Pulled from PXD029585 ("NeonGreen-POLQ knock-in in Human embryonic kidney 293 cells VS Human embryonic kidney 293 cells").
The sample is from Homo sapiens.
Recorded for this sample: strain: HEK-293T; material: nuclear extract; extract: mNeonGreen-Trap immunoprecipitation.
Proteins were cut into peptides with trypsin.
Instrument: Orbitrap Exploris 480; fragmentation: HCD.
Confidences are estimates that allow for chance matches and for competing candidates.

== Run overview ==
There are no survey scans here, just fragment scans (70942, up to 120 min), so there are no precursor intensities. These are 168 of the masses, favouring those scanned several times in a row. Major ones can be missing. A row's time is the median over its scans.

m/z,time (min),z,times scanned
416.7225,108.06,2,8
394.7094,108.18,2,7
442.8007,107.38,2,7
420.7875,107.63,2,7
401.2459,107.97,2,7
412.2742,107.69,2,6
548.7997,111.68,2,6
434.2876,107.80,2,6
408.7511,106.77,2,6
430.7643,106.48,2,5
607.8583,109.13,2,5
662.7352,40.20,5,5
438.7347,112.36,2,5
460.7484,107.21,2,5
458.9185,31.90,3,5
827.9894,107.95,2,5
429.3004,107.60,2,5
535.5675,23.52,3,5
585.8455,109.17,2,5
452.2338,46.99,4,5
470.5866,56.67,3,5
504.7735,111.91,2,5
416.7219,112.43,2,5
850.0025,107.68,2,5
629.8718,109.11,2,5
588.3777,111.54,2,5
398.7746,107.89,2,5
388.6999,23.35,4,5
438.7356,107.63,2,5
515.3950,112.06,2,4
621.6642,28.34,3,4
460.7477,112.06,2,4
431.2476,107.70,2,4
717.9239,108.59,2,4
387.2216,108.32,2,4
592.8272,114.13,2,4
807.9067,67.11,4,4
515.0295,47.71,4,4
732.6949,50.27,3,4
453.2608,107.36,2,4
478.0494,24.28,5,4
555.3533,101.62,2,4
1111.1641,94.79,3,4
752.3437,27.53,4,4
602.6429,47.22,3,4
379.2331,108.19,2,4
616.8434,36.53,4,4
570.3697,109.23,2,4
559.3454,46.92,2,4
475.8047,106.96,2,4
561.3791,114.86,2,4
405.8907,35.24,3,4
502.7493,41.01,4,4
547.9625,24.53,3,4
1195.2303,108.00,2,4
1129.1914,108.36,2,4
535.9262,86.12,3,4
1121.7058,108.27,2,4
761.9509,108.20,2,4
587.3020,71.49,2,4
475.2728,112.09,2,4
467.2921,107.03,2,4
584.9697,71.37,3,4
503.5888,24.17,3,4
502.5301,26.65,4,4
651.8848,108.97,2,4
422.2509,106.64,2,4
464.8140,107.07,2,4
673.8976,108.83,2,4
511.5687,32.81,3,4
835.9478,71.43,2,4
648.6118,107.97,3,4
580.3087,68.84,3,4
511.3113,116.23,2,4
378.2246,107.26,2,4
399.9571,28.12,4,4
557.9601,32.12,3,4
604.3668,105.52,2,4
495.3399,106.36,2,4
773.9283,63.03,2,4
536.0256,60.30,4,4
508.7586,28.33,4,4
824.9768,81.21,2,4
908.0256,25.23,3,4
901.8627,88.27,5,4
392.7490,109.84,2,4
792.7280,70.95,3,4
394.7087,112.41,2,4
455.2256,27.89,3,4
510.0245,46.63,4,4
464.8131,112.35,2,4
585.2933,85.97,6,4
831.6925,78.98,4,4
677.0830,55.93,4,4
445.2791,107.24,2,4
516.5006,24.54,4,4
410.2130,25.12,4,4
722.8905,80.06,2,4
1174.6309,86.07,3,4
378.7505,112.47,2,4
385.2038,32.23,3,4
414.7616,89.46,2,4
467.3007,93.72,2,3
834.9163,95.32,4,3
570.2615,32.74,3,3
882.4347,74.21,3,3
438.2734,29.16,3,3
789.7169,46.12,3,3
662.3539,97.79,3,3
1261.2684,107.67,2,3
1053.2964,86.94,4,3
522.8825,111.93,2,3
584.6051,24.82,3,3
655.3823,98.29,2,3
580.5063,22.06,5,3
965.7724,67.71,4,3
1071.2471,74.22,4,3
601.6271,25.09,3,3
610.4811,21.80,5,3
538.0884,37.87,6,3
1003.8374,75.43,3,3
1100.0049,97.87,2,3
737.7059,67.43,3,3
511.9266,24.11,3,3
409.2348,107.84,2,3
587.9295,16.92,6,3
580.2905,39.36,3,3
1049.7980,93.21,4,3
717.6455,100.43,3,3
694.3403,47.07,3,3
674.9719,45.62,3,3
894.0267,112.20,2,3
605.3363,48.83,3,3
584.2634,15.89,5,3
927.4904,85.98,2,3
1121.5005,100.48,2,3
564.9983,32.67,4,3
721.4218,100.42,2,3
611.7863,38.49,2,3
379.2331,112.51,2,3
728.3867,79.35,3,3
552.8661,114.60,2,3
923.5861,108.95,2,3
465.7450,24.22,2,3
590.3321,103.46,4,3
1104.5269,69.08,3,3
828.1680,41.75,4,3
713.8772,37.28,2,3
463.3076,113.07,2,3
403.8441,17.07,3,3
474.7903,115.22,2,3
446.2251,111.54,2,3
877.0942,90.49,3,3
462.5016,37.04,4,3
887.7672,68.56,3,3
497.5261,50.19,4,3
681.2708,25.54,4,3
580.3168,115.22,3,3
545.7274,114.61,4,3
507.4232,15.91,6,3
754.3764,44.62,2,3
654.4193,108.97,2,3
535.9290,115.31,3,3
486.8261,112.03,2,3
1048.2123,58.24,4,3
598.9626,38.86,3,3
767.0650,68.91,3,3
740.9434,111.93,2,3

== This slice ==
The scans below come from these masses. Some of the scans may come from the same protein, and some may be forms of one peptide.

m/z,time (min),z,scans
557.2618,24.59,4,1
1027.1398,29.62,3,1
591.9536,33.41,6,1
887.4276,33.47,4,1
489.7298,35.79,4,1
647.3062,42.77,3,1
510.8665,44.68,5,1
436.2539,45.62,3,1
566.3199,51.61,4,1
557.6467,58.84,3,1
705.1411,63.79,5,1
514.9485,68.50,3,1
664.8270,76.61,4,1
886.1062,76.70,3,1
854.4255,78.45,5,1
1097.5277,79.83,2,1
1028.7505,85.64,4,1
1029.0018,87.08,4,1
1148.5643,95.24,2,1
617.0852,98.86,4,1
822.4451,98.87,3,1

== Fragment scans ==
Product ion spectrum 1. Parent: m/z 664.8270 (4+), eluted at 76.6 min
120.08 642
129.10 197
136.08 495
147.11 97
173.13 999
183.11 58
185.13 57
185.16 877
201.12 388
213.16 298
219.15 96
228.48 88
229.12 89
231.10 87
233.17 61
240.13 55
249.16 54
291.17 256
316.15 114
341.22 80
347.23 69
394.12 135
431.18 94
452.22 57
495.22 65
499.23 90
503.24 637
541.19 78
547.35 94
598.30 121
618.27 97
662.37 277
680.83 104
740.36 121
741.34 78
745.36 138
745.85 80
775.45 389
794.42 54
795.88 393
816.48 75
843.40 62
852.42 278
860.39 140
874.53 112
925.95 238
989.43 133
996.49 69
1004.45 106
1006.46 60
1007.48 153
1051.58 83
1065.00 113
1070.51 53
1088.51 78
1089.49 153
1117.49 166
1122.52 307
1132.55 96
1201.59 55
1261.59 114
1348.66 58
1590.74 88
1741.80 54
Assignments: {"147.11": "y1", "291.17": "y3", "503.24": "y5", "618.27": "y6", "1004.45": "y9", "1132.55": "y10", "1261.59": "y11", "680.83": "y12++", "745.36": "y13++", "1590.74": "y14", "795.88": "y14++", "852.42": "y15++", "925.95": "y16++", "1007.48": "y17++", "1065.00": "y18++", "1122.52": "y19++", "213.16": "b2", "129.10": "y1-H2O", "185.16": "a2", "173.13": "internal LS-CO", "183.11": "internal LS-H2O", "201.12": "internal LS", "229.12": "internal LD", "231.10": "internal TE", "316.15": "internal SLD", "394.12": "internal DDY", "431.18": "internal SLDD", "541.19": "internal DDYF", "120.08": "immonium F", "136.08": "immonium Y"}
Peptide: VLSLDDYFITEVEKEEKDPDSGK
How sure: very high, 99%
Other possibilities: none
From: YLP motif-containing protein 1 (YLPM1, P49750)
Probable second peptide in the scan: FVDHVFDEQVIDSLTVK (3+, m/z 664.34): y3 347.23, b4 499.23, y5 547.35, b5 598.30, y6 662.37, y7 775.45, b7 860.39, b8 989.43, b9 1117.49

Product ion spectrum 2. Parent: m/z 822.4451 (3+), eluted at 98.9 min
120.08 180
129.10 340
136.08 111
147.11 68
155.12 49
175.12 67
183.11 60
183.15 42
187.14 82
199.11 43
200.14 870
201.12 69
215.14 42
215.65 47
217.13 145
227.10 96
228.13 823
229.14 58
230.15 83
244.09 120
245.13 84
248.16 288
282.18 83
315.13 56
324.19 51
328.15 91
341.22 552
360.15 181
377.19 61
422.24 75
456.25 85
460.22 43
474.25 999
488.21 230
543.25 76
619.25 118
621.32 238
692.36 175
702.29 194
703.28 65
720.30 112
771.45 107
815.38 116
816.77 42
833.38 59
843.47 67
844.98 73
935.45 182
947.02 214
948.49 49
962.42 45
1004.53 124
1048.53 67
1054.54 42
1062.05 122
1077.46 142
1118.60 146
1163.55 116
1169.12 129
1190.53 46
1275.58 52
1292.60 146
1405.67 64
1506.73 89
Assignments: {"175.12": "y1", "215.65": "y3++", "843.47": "y7", "422.24": "y7++", "771.45": "y13++", "844.98": "y14++", "947.02": "y16++", "1004.53": "y17++", "1062.05": "y18++", "1118.60": "y19++", "1169.12": "y20++", "230.15": "b2", "816.77": "prec-NH3+++", "120.08": "immonium F"}
Peptide: KTLDDGFFPFIILDAINDRVR
How sure: very high, 99%
Other possibilities: none
From: YLP motif-containing protein 1 (YLPM1, P49750)
Probable second peptide in the scan: NLIPFDQMTIEDLNEAFPETK (3+, m/z 822.40): y1 147.11, b2 228.13, y2 248.16, b3 341.22, y4 474.25, y5 621.32, y6 692.36, y8 935.45, y9 1048.53, y11 1292.60, y13 1506.73

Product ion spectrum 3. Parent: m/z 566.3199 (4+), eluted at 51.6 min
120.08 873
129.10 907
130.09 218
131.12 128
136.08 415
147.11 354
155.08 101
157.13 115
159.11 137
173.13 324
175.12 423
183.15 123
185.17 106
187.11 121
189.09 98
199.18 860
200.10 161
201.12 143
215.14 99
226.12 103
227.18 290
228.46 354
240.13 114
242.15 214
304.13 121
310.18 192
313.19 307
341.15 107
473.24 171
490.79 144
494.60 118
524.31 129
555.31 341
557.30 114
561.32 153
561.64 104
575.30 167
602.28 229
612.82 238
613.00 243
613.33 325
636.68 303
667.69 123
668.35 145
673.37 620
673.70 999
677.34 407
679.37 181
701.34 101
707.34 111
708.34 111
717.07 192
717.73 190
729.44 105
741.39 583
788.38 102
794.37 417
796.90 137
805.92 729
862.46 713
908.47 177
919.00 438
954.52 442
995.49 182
Assignments: {"175.12": "y1", "490.79": "y8++", "555.31": "y9++", "612.82": "y10++", "677.34": "y11++", "741.39": "y12++", "494.60": "y12+++", "805.92": "y13++", "862.46": "y14++", "575.30": "y14+++", "919.00": "y15++", "613.00": "y15+++", "954.52": "y16++", "636.68": "y16+++", "679.37": "y17+++", "717.07": "y18+++", "227.18": "b2", "796.90": "y13-H2O++", "199.18": "a2", "200.10": "internal QA", "242.15": "internal LQ", "313.19": "internal LQA", "613.33": "y15+++ 13C"}
Peptide: ILQALLEKEDESQRLHLAR
How sure: very high, 99%
Other possibilities: none
From: Trichoplein keratin filament-binding protein (TCHP, Q9BT92)
Probable second peptide in the scan: SEKEQVSISSFYYK (3+, m/z 565.61): y1 147.11, y2 310.18, y3 473.24, b5 602.28, b6 701.34, y5 707.34, b7 788.38, y6 794.37

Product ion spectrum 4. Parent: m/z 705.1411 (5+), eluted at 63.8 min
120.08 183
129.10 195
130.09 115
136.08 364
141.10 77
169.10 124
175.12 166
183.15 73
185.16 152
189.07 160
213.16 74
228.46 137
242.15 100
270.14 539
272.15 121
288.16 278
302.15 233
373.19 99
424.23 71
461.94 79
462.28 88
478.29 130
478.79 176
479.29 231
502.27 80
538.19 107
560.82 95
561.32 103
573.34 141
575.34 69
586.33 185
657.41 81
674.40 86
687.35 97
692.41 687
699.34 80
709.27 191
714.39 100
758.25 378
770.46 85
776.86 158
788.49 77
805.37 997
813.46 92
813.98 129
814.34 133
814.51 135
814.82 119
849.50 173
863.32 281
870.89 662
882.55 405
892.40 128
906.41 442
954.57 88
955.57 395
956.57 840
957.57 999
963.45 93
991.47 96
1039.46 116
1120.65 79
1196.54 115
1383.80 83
Assignments: {"175.12": "y1", "776.86": "y15++", "805.37": "y16++", "870.89": "y17++", "906.41": "y18++", "991.47": "y20++", "189.07": "b2", "242.15": "internal ALG", "302.15": "internal MGL", "373.19": "internal MGLA", "120.08": "immonium F"}
Peptide: MGPAMGPALGAGIERMGLAMGGGGGASFDRAIEMER
How sure: low, 60%
Other possibilities: none
From: Heterogeneous nuclear ribonucleoprotein M (HNRNPM, P52272), if the peptide is right

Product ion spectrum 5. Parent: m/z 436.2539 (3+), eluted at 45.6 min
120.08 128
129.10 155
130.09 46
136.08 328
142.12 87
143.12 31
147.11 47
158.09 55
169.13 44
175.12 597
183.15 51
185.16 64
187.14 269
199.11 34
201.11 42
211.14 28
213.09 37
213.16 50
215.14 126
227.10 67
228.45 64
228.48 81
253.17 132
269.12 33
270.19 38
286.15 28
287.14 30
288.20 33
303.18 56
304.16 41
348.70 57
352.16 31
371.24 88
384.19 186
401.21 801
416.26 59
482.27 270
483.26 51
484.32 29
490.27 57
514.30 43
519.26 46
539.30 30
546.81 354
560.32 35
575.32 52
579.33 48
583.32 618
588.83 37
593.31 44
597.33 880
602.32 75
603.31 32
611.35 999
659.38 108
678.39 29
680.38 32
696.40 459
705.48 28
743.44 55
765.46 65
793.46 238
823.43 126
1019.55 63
Assignments: {"175.12": "y1", "304.16": "y2", "401.21": "y3", "201.11": "y3++", "514.30": "y4", "611.35": "y5", "823.43": "y7", "490.27": "y8++", "546.81": "y9++", "597.33": "y10++", "215.14": "b2", "484.32": "b4", "696.40": "b6", "348.70": "b6++", "793.46": "b7", "158.09": "y1-NH3", "286.15": "y2-H2O", "287.14": "y2-NH3", "384.19": "y3-NH3", "678.39": "b6-H2O", "187.14": "a2", "765.46": "a7", "183.15": "internal PL-CO", "199.11": "internal PE-CO", "211.14": "internal PL", "213.09": "internal PD", "227.10": "internal PE", "270.19": "internal LR", "371.24": "internal TLR", "482.27": "internal LRPD"}
Peptide: ITLRPDPLPER
How sure: very high, 99%
Other possibilities: none
From: YLP motif-containing protein 1 (YLPM1, P49750)

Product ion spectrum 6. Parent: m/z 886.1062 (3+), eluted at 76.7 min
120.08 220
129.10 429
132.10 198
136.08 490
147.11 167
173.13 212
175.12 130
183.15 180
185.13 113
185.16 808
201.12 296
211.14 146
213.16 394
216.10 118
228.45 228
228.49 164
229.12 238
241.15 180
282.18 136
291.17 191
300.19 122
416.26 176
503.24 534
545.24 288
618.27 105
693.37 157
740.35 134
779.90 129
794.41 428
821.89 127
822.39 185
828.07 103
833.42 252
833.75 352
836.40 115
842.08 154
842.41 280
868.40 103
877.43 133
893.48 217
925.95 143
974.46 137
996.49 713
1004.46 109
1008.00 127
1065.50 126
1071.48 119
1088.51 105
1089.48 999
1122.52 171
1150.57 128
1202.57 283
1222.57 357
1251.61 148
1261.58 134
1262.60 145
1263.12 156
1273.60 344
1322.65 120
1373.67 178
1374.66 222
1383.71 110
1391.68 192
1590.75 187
The same neutral mass as scan 1, at another charge and at about the same time. Recurring here: that scan's y3, y5, y6, y9, y11, y14, y16++ and y19++.
Assignments: {"147.11": "y1", "291.17": "y3", "503.24": "y5", "618.27": "y6", "1004.46": "y9", "1261.58": "y11", "1590.75": "y14", "925.95": "y16++", "1122.52": "y19++", "1222.57": "y21++", "213.16": "b2", "300.19": "b3", "129.10": "y1-H2O", "282.18": "b3-H2O", "185.16": "a2", "120.08": "immonium F", "136.08": "immonium Y"}
Peptide: VLSLDDYFITEVEKEEKDPDSGK
How sure: high, 90%
Other possibilities: none
From: YLP motif-containing protein 1 (YLPM1, P49750)

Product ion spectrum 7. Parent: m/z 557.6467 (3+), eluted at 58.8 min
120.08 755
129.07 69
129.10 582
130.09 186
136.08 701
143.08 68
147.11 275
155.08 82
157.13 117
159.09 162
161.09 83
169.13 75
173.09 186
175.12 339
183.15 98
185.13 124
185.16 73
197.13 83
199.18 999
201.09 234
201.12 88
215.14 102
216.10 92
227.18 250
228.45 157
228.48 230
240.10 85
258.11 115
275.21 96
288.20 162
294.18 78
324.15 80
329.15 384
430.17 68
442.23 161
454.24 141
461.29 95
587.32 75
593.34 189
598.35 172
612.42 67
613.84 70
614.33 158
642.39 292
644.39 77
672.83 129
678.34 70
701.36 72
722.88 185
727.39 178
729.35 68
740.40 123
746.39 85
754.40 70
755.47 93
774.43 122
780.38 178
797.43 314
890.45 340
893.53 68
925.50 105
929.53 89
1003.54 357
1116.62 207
Assignments: {"147.11": "y1", "275.21": "y2", "461.29": "y3", "598.35": "y4", "727.39": "y5", "890.45": "y6", "1003.54": "y7", "1116.62": "y8", "722.88": "y11++", "227.18": "b2", "129.10": "y1-H2O", "130.09": "y1-NH3", "613.84": "y9-H2O++", "614.33": "y9-NH3++", "754.40": "b12-NH3++", "199.18": "a2", "329.15": "internal AEQ", "430.17": "internal YEH", "442.23": "internal IAEQ", "136.08": "immonium Y", "159.09": "immonium W"}
Peptide: LIAEQLLYEHWKK
How sure: very high, 99%
Other possibilities: none
From: Trichoplein keratin filament-binding protein (TCHP, Q9BT92)

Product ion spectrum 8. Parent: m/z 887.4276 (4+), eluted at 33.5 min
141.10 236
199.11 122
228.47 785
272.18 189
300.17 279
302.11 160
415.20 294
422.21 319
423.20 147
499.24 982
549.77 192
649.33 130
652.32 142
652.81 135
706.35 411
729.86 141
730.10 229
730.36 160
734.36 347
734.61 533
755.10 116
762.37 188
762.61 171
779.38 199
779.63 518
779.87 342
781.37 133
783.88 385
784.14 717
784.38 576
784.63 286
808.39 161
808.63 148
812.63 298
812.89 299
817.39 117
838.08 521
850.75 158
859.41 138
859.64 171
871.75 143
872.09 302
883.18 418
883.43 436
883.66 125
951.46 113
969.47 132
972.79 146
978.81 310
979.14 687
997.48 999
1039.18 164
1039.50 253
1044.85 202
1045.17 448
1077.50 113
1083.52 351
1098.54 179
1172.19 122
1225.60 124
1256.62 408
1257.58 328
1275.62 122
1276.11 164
Assignments: {"649.33": "y7", "706.35": "y8", "422.21": "y9++", "997.48": "y11", "499.24": "y11++", "1098.54": "y12", "549.77": "y12++", "781.37": "y17++", "1256.62": "y28++", "838.08": "y28+++", "871.75": "y29+++", "978.81": "y32+++", "1044.85": "y34+++", "783.88": "y34++++", "812.63": "y35++++", "300.17": "b2", "415.20": "b3", "1275.62": "b26++", "850.75": "b26+++", "779.38": "b7-H2O", "1083.52": "b22-H2O++", "272.18": "a2", "883.18": "prec-NH3++++", "423.20": "internal TPSH", "784.14": "y34++++ 13C", "784.38": "y34++++ 13C2", "784.63": "y34++++ 13C3", "812.89": "y35++++ 13C", "872.09": "y29+++ 13C", "883.43": "prec-NH3++++ 13C", "979.14": "y32+++ 13C"}
Peptide: IWDPTPSHTPAGAATPGRGDTPGHATPGHGGATSSAR
How sure: high, 90%
Other possibilities: none
From: Splicing factor 3B subunit 1 (SF3B1, O75533)

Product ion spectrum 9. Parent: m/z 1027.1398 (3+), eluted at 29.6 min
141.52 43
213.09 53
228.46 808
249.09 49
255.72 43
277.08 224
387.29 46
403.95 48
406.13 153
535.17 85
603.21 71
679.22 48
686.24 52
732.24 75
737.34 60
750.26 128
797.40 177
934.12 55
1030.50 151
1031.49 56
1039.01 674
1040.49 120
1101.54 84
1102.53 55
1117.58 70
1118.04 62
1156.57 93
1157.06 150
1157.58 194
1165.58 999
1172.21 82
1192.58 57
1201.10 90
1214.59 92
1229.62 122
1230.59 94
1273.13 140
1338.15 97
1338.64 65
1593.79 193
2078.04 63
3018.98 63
Assignments: {"1214.59": "y11", "1593.79": "y15", "797.40": "y15++", "1039.01": "y21++", "1165.58": "y24++", "1201.10": "y25++", "1229.62": "y26++", "1273.13": "y27++", "277.08": "b2", "406.13": "b3", "535.17": "b4", "679.22": "b6", "750.26": "b7", "1030.50": "y21-NH3++", "1156.57": "y24-H2O++", "1157.06": "y24-NH3++", "1192.58": "y25-NH3++", "213.09": "b2-CH4SO", "732.24": "b7-H2O", "249.09": "a2"}
Peptide: M[Oxidation]EEESGAPGVPSGNGAPGPKGEGERPAQNEK
How sure: high, 90%
Other possibilities: none
From: Heterogeneous nuclear ribonucleoprotein M (HNRNPM, P52272)

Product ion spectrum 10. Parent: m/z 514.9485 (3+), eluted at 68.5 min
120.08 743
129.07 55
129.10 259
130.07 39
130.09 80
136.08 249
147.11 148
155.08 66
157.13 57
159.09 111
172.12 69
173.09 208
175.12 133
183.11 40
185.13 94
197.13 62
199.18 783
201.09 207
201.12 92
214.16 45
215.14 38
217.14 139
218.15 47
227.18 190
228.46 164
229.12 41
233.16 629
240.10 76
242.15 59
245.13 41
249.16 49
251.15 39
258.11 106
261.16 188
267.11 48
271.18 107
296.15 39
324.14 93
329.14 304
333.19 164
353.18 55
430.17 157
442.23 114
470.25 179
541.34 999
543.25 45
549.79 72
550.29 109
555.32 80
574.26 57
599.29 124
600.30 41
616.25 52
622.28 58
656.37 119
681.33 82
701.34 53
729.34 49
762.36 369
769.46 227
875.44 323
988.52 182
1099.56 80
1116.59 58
Compared with scan 7, this peptide measures about 128.09 Da lighter. Shared peaks include scan 7's b2 and y1. Moved by the same mass: scan 7's y3 to 333.19 (y2 here), y4 to 470.25 (y3 here), y5 to 599.29 (y4 here), y6 to 762.36 (y5 here), y7 to 875.44 (y6 here).
Assignments: {"147.11": "y1", "333.19": "y2", "470.25": "y3", "599.29": "y4", "762.36": "y5", "875.44": "y6", "988.52": "y7", "1116.59": "y8", "227.18": "b2", "555.32": "b5", "129.10": "y1-H2O", "130.09": "y1-NH3", "1099.56": "y8-NH3", "549.79": "y8-H2O++", "550.29": "y8-NH3++", "199.18": "a2", "329.14": "internal AEQ", "430.17": "internal YEH", "442.23": "internal IAEQ", "543.25": "internal LYEH", "616.25": "internal YEHW", "136.08": "immonium Y", "159.09": "immonium W"}
Peptide: LIAEQLLYEHWK
How sure: very high, 99%
Other possibilities: none
From: Trichoplein keratin filament-binding protein (TCHP, Q9BT92)

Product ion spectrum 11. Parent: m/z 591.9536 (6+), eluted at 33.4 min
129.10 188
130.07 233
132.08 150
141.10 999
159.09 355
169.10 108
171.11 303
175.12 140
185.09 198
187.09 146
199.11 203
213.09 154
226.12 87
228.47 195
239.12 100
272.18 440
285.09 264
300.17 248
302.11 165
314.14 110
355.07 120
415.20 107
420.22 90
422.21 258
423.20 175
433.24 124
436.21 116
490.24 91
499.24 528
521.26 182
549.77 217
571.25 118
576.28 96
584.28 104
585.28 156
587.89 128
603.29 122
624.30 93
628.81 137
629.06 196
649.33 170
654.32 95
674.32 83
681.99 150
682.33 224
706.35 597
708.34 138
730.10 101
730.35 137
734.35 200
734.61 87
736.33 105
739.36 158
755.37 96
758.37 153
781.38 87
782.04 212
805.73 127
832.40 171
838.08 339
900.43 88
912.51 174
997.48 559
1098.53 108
The same neutral mass as scan 8, in a different charge state and at about the same time. Recurring here: that scan's y8, y9++, y11, y11++, y12, y12++, y17++ and y28+++.
Assignments: {"175.12": "y1", "420.22": "y4", "521.26": "y5", "649.33": "y7", "706.35": "y8", "422.21": "y9++", "900.43": "y10", "997.48": "y11", "499.24": "y11++", "1098.53": "y12", "549.77": "y12++", "585.28": "y13++", "436.21": "y14+++", "682.33": "y15++", "781.38": "y17++", "681.99": "y22+++", "739.36": "y24+++", "782.04": "y26+++", "805.73": "y27+++", "838.08": "y28+++", "300.17": "b2", "415.20": "b3", "624.30": "b19+++", "490.24": "y11-H2O++", "576.28": "y13-H2O++", "272.18": "a2", "141.10": "internal PA-CO", "169.10": "internal PA", "171.11": "internal PT-CO", "185.09": "internal PS", "199.11": "internal PT", "213.09": "internal DP", "226.12": "internal PAG", "239.12": "internal HT", "302.11": "internal WD", "314.14": "internal DPT", "423.20": "internal TPSH", "584.28": "internal PGRGDT", "159.09": "immonium W"}
Peptide: IWDPTPSHTPAGAATPGRGDTPGHATPGHGGATSSAR
How sure: very high, 99%
Other possibilities: none
From: Splicing factor 3B subunit 1 (SF3B1, O75533)

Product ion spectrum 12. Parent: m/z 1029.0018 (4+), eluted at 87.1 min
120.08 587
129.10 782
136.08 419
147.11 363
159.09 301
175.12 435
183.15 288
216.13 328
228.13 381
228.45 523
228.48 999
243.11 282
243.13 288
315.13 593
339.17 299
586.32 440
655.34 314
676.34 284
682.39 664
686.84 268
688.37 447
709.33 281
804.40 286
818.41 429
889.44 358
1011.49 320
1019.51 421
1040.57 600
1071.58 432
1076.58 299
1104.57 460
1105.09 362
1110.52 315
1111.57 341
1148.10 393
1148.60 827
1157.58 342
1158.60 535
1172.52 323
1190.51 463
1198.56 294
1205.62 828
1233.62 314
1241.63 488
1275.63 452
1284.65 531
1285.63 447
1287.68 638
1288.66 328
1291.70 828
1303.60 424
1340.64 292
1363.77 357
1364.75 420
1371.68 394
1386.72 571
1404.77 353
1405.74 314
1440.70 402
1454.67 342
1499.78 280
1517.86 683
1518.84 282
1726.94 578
Assignments: {"147.11": "y1", "1291.70": "y11", "1404.77": "y12", "1517.86": "y13", "1104.57": "y20++", "1148.10": "y21++", "1205.62": "y22++", "1284.65": "y24++", "243.13": "b2", "1190.51": "b12", "1303.60": "b13", "709.33": "b14++", "129.10": "y1-H2O", "688.37": "y6-H2O", "818.41": "y7-NH3", "1275.63": "y24-H2O++", "1172.52": "b12-H2O", "120.08": "immonium F", "1148.60": "y21++ 13C"}
Peptide: LESKPSN[Deamidated]GDSSSINQSADSGGTDNFVLISQLKEEVMSLK
How sure: moderate, 75%
Other possibilities: none
From: Protein FAM76B (FAM76B, Q5HYJ3), if the peptide is right

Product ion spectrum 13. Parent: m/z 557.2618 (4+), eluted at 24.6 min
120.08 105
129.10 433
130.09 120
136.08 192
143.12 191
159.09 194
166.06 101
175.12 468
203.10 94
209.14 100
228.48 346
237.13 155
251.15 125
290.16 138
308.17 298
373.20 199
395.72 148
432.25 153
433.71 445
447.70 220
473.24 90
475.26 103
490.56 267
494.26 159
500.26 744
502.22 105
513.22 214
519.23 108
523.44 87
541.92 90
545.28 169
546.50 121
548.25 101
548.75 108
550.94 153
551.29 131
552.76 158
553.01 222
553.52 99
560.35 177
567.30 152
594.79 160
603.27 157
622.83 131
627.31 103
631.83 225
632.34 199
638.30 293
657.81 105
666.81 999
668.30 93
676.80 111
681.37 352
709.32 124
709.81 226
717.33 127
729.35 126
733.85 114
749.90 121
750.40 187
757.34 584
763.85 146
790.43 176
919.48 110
Assignments: {"175.12": "y1", "373.20": "y6++", "473.24": "y8++", "594.79": "y10++", "638.30": "y11++", "666.81": "y12++", "490.56": "y13+++", "763.85": "y14++", "541.92": "y15+++", "502.22": "b4", "603.27": "b5", "757.34": "b7", "447.70": "b8++", "676.80": "b13++", "627.31": "y5-NH3", "657.81": "y12-H2O++", "203.10": "a2", "729.35": "a7", "552.76": "prec-H2O++++", "553.01": "prec-NH3++++", "159.09": "immonium W"}
Peptide: TERDTPGHGSGWAETPRTDR
How sure: very high, 99%
Other possibilities: none
From: Splicing factor 3B subunit 1 (SF3B1, O75533)
Probable second peptide in the scan: GIHVETLETEKKER (3+, m/z 556.97): b3 308.17, y3 432.25, y4 560.35, y6 790.43, y7 919.48

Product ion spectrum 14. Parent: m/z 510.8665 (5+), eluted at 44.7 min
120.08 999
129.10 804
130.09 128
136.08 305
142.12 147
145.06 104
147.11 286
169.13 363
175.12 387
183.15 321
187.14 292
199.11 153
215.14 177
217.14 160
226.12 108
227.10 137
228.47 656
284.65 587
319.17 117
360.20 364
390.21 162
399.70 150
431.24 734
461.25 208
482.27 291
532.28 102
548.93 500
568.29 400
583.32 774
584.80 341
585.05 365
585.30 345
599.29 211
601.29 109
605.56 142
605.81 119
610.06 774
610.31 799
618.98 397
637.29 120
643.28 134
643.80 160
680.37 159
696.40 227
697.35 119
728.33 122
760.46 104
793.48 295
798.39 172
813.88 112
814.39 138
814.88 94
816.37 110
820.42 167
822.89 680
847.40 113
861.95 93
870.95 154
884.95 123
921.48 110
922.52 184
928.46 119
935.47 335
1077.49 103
Relative to scan 5, the neutral mass is about 1243.56 Da heavier. The peaks in common include scan 5's b2, b6 and y1. Shifted by that mass, divided by the ion's charge: that scan's y3++ to 822.89 (y14++ here).
Assignments: {"175.12": "y1", "360.20": "y3", "431.24": "y4", "568.29": "y5", "284.65": "y5++", "798.39": "y7", "399.70": "y7++", "822.89": "y14++", "548.93": "y14+++", "618.98": "y16+++", "215.14": "b2", "696.40": "b6", "813.88": "y14-H2O++", "187.14": "a2", "482.27": "internal LRPD", "680.37": "internal PLPERS", "120.08": "immonium F", "814.39": "y14-H2O++ 13C"}
Peptide: ITLRPDPLPERSTFETEHAGQR
How sure: high, 90%
Other possibilities: none
From: YLP motif-containing protein 1 (YLPM1, P49750)

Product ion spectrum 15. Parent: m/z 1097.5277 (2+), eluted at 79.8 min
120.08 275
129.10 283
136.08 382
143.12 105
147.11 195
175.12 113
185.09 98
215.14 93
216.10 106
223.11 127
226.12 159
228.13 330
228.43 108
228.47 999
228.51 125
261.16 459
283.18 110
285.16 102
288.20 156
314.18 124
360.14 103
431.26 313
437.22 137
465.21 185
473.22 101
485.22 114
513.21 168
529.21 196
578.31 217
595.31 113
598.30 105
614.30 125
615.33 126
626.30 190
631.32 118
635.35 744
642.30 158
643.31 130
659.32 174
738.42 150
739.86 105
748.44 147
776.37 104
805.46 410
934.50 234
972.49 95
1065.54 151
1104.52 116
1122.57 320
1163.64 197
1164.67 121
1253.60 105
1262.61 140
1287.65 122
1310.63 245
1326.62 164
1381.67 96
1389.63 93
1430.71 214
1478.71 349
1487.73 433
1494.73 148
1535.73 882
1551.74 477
Assignments: {"147.11": "y1", "261.16": "y2", "431.26": "y4", "635.35": "y6", "748.44": "y7", "805.46": "y8", "934.50": "y9", "1065.54": "y10", "1122.57": "y11", "1253.60": "y12", "1310.63": "y13", "1381.67": "y14", "1478.71": "y15", "739.86": "y15++", "1535.73": "y16", "228.13": "b3", "659.32": "b7", "129.10": "y1-H2O", "529.21": "b6-NH3", "642.30": "b7-NH3", "143.12": "a2", "631.32": "a7", "226.12": "internal GPA", "285.16": "internal GNI", "120.08": "immonium F"}
Peptide: GIGM[Oxidation]GNIGPAGMGMEGIGFGINK
How sure: very high, 99%
Other possibilities: none
From: Heterogeneous nuclear ribonucleoprotein M (HNRNPM, P52272)

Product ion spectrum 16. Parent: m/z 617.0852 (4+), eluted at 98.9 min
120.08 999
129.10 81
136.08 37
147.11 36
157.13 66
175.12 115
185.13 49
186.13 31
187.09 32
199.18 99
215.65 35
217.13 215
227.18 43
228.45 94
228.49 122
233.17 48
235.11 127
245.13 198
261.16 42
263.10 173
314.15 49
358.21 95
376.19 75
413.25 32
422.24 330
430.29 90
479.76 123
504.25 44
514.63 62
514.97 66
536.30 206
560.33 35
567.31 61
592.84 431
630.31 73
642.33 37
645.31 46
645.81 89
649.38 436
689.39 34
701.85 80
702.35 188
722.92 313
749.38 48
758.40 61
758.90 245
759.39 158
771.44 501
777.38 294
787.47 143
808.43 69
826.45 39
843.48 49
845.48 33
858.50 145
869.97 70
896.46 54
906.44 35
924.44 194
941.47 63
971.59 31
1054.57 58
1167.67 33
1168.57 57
Same neutral mass as scan 2, in a different charge state and at about the same time. The peaks in common include scan 2's y1, y3++, y7, y7++ and y13++.
Assignments: {"175.12": "y1", "430.29": "y3", "215.65": "y3++", "843.48": "y7", "422.24": "y7++", "479.76": "y8++", "536.30": "y9++", "592.84": "y10++", "649.38": "y11++", "722.92": "y12++", "771.44": "y13++", "514.63": "y13+++", "630.31": "b6", "777.38": "b7", "924.44": "b8", "1168.57": "b10", "642.33": "y5-NH3", "826.45": "y7-NH3", "1054.57": "y9-NH3", "906.44": "b8-H2O", "749.38": "a7", "896.46": "a8", "157.13": "internal AI-CO", "185.13": "internal AI", "199.18": "internal II-CO", "217.13": "internal FP-CO", "227.18": "internal II", "233.17": "internal FI-CO", "245.13": "internal FP", "261.16": "internal FI", "358.21": "internal PFI", "120.08": "immonium F"}
Peptide: KTLDDGFFPFIILDAINDRVR
How sure: very high, 99%
Other possibilities: none
From: YLP motif-containing protein 1 (YLPM1, P49750)
Probable second peptide in the scan: DFLAGGIAAAISK (2+, m/z 617.35): y1 147.11, b2 263.10, b3 376.19, y9 787.47, y10 858.50, y11 971.59

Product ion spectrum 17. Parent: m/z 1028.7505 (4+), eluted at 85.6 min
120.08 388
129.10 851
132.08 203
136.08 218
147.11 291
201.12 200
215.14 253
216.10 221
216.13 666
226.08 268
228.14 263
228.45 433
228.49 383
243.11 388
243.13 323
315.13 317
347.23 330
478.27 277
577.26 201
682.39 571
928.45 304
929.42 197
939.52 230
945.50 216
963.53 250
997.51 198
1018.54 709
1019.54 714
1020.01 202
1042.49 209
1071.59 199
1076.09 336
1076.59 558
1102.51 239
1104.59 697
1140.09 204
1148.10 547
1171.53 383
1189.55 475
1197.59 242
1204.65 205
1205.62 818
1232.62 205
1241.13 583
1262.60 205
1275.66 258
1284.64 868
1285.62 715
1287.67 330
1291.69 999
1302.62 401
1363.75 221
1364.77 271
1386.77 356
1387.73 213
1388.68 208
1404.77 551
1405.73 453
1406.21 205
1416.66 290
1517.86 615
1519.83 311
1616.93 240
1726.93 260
Assignments: {"147.11": "y1", "347.23": "y3", "478.27": "y4", "963.53": "y8", "1076.59": "y9", "1204.65": "y10", "1291.69": "y11", "1404.77": "y12", "1517.86": "y13", "1616.93": "y14", "939.52": "y16++", "1076.09": "y19++", "1104.59": "y20++", "1148.10": "y21++", "1205.62": "y22++", "1241.13": "y23++", "1284.64": "y24++", "243.13": "b2", "928.45": "b9", "1102.51": "b11", "1189.55": "b12", "1302.62": "b13", "1416.66": "b14", "129.10": "y1-H2O", "945.50": "y8-H2O", "1386.77": "y12-H2O", "1387.73": "y12-NH3", "1232.62": "y23-NH3++", "1275.66": "y24-H2O++", "1171.53": "b12-H2O", "215.14": "a2", "201.12": "internal SI", "216.10": "internal QS", "216.13": "internal SK", "228.14": "internal IN", "243.11": "internal NQ", "120.08": "immonium F"}
Peptide: LESKPSNGDSSSINQSADSGGTDNFVLISQLKEEVMSLK
How sure: very high, 99%
Other possibilities: none
From: Protein FAM76B (FAM76B, Q5HYJ3)

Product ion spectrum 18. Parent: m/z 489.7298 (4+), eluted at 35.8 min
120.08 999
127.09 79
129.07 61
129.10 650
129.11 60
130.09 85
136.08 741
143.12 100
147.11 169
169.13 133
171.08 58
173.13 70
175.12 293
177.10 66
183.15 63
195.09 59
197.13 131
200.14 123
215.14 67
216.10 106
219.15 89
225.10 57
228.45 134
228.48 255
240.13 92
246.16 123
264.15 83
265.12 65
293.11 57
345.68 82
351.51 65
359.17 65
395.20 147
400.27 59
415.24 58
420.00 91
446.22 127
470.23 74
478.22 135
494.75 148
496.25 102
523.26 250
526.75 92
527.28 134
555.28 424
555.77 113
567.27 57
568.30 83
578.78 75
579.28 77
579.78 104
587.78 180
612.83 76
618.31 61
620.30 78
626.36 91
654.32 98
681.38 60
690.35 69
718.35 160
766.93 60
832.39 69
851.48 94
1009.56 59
Assignments: {"175.12": "y1", "478.22": "y8++", "526.75": "y9++", "351.51": "y9+++", "359.17": "b3", "555.28": "b5", "718.35": "b6", "446.22": "y8-CH4SO++", "494.75": "y9-CH4SO++", "690.35": "a6", "120.08": "immonium F", "129.11": "immonium R", "136.08": "immonium Y"}
Peptide: SDRPVYEGPSM[Oxidation]FGGERR
How sure: high, 90%
Other possibilities: none
From: YLP motif-containing protein 1 (YLPM1, P49750)

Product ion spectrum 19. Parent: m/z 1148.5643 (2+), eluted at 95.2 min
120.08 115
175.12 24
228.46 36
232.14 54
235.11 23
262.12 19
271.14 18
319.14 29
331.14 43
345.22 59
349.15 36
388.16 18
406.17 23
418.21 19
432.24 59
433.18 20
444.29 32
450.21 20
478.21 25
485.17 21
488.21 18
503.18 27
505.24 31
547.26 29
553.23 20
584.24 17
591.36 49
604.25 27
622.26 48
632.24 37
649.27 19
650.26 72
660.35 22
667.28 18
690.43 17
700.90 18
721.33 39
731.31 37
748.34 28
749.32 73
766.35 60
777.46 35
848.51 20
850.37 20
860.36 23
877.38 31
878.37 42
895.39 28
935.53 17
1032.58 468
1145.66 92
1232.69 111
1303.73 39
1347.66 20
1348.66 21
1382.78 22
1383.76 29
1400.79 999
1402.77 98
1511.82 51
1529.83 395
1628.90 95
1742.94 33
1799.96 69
Assignments: {"432.24": "y4", "547.26": "y5", "660.35": "y6", "1347.66": "y13", "120.08": "immonium F"}
Peptide: ALFCGVACALDSDGTLVLDPTSK
How sure: low, 60%
Other possibilities: none
From: Exosome complex component RRP46 (EXOSC5, Q9NQT4), if the peptide is right
Probable second peptide in the scan: GGFSFGNVEPASLPSASVFVLGR (2+, m/z 1148.09): y1 175.12, y2 232.14, b3 262.12, y3 345.22, b4 349.15, y4 444.29, y5 591.36, b7 667.28, y6 690.43, b8 766.35, y7 777.46, b9 895.39, y9 935.53, y10 1032.58, y11 1145.66, y12 1232.69, y13 1303.73, y14 1400.79, y15 1529.83, y16 1628.90, y17 1742.94, y18 1799.96

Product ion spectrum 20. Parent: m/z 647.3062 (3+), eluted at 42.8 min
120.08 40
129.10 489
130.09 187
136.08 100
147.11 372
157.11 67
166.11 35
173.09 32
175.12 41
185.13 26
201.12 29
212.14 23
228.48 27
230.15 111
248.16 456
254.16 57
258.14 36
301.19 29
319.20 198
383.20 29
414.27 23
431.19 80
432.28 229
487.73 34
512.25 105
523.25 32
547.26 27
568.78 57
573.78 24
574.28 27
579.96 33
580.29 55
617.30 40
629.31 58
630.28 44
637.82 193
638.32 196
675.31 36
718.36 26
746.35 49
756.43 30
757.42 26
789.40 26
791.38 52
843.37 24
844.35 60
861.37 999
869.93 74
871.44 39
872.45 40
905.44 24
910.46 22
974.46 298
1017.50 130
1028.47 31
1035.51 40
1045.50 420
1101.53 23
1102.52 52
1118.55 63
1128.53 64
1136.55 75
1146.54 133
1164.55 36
Assignments: {"175.12": "y1", "166.11": "y2++", "547.26": "y10++", "791.38": "y14++", "718.36": "b6", "157.11": "y1-H2O", "120.08": "immonium F", "136.08": "immonium Y"}
Peptide: SDRPVYEGPSMFGGERR
How sure: high, 90%
Other possibilities: none
From: YLP motif-containing protein 1 (YLPM1, P49750)

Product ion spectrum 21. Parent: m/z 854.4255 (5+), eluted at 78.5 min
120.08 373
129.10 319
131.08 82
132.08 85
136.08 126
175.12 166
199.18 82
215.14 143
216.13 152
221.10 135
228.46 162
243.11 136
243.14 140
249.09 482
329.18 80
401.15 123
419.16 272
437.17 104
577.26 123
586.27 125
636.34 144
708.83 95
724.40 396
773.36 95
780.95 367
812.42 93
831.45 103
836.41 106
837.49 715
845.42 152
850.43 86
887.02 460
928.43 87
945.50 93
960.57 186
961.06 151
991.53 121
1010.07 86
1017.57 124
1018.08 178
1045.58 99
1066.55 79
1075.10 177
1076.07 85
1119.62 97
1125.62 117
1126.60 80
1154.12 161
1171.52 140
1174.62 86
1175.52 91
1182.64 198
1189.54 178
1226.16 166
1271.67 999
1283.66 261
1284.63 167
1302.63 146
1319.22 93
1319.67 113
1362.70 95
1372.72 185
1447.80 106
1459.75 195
Relative to scan 17, the neutral mass is about 156.12 Da heavier. Recurring here: scan 17's b2, b9, b12 and b13. Shifted by that mass, divided by the ion's charge: that scan's y11 to 1447.80 (y12 here), y16++ to 1017.57 (y17++ here), y20++ to 1182.64 (y21++ here), y21++ to 1226.16 (y22++ here), y22++ to 1283.66 (y23++ here).
Assignments: {"175.12": "y1", "991.53": "y8", "1119.62": "y9", "1447.80": "y12", "724.40": "y12++", "780.95": "y13++", "837.49": "y14++", "887.02": "y15++", "960.57": "y16++", "1017.57": "y17++", "1075.10": "y18++", "1125.62": "y19++", "1154.12": "y20++", "1182.64": "y21++", "1226.16": "y22++", "1283.66": "y23++", "1362.70": "y25++", "243.14": "b2", "928.43": "b9", "1189.54": "b12", "1302.63": "b13", "708.83": "b14++", "1171.52": "b12-H2O", "586.27": "b12-H2O++", "215.14": "a2", "216.13": "internal SK", "329.18": "internal ISQ", "120.08": "immonium F"}
Peptide: LESKPSNGDSSSINQSADSGGTDNFVLISQLKEEVMSLKR
How sure: very high, 99%
Other possibilities: none
From: Protein FAM76B (FAM76B, Q5HYJ3)

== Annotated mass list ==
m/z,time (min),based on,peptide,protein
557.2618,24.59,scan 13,TERDTPGHGSGWAETPRTDR,SF3B1
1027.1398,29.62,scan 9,M[Oxidation]EEESGAPGVPSGNGAPGPKGEGERPAQNEK,HNRNPM
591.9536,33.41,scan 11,IWDPTPSHTPAGAATPGRGDTPGHATPGHGGATSSAR,SF3B1
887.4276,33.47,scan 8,IWDPTPSHTPAGAATPGRGDTPGHATPGHGGATSSAR,SF3B1
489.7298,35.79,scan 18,SDRPVYEGPSM[Oxidation]FGGERR,YLPM1
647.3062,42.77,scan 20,SDRPVYEGPSMFGGERR,YLPM1
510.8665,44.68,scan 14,ITLRPDPLPERSTFETEHAGQR,YLPM1
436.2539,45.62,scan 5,ITLRPDPLPER,YLPM1
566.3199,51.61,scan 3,ILQALLEKEDESQRLHLAR,TCHP
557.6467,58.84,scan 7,LIAEQLLYEHWKK,TCHP
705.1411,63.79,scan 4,MGPAMGPALGAGIERMGLAMGGGGGASFDRAIEMER (uncertain),"HNRNPM, if the peptide is right"
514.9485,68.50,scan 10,LIAEQLLYEHWK,TCHP
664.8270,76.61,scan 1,VLSLDDYFITEVEKEEKDPDSGK,YLPM1
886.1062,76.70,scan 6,VLSLDDYFITEVEKEEKDPDSGK,YLPM1
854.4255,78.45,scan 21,LESKPSNGDSSSINQSADSGGTDNFVLISQLKEEVMSLKR,FAM76B
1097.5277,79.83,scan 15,GIGM[Oxidation]GNIGPAGMGMEGIGFGINK,HNRNPM
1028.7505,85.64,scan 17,LESKPSNGDSSSINQSADSGGTDNFVLISQLKEEVMSLK,FAM76B
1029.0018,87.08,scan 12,LESKPSN[Deamidated]GDSSSINQSADSGGTDNFVLISQLKEEVMSLK (uncertain),"FAM76B, if the peptide is right"
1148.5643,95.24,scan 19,ALFCGVACALDSDGTLVLDPTSK (uncertain),"EXOSC5, if the peptide is right"
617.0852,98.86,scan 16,KTLDDGFFPFIILDAINDRVR,YLPM1
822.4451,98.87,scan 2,KTLDDGFFPFIILDAINDRVR,YLPM1

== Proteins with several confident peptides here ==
- Scans 1, 2, 5, 6, 14, 16, 18 and 20: 5 peptides of YLP motif-containing protein 1 (YLPM1, P49750). These scans cover residues 1662-1683, 1770-1786, 1868-1890 and 1919-1939 of its 2146 residues.
- Scans 3, 7 and 10: 3 peptides of Trichoplein keratin filament-binding protein (TCHP, Q9BT92). These scans cover residues 133-145 and 299-317 of its 498 residues.
- Scans 8, 11 and 13: 2 peptides of Splicing factor 3B subunit 1 (SF3B1, O75533). These scans cover residues 253-289 and 299-318 of its 1304 residues.
- Scans 9 and 15: 2 peptides of Heterogeneous nuclear ribonucleoprotein M (HNRNPM, P52272). These scans cover residues 18-48 and 323-345 of its 730 residues. Scan 4 may belong here too.
- Scans 17 and 21: 2 peptides of Protein FAM76B (FAM76B, Q5HYJ3). These scans cover residues 222-261 of its 339 residues. Scan 12 may belong here too.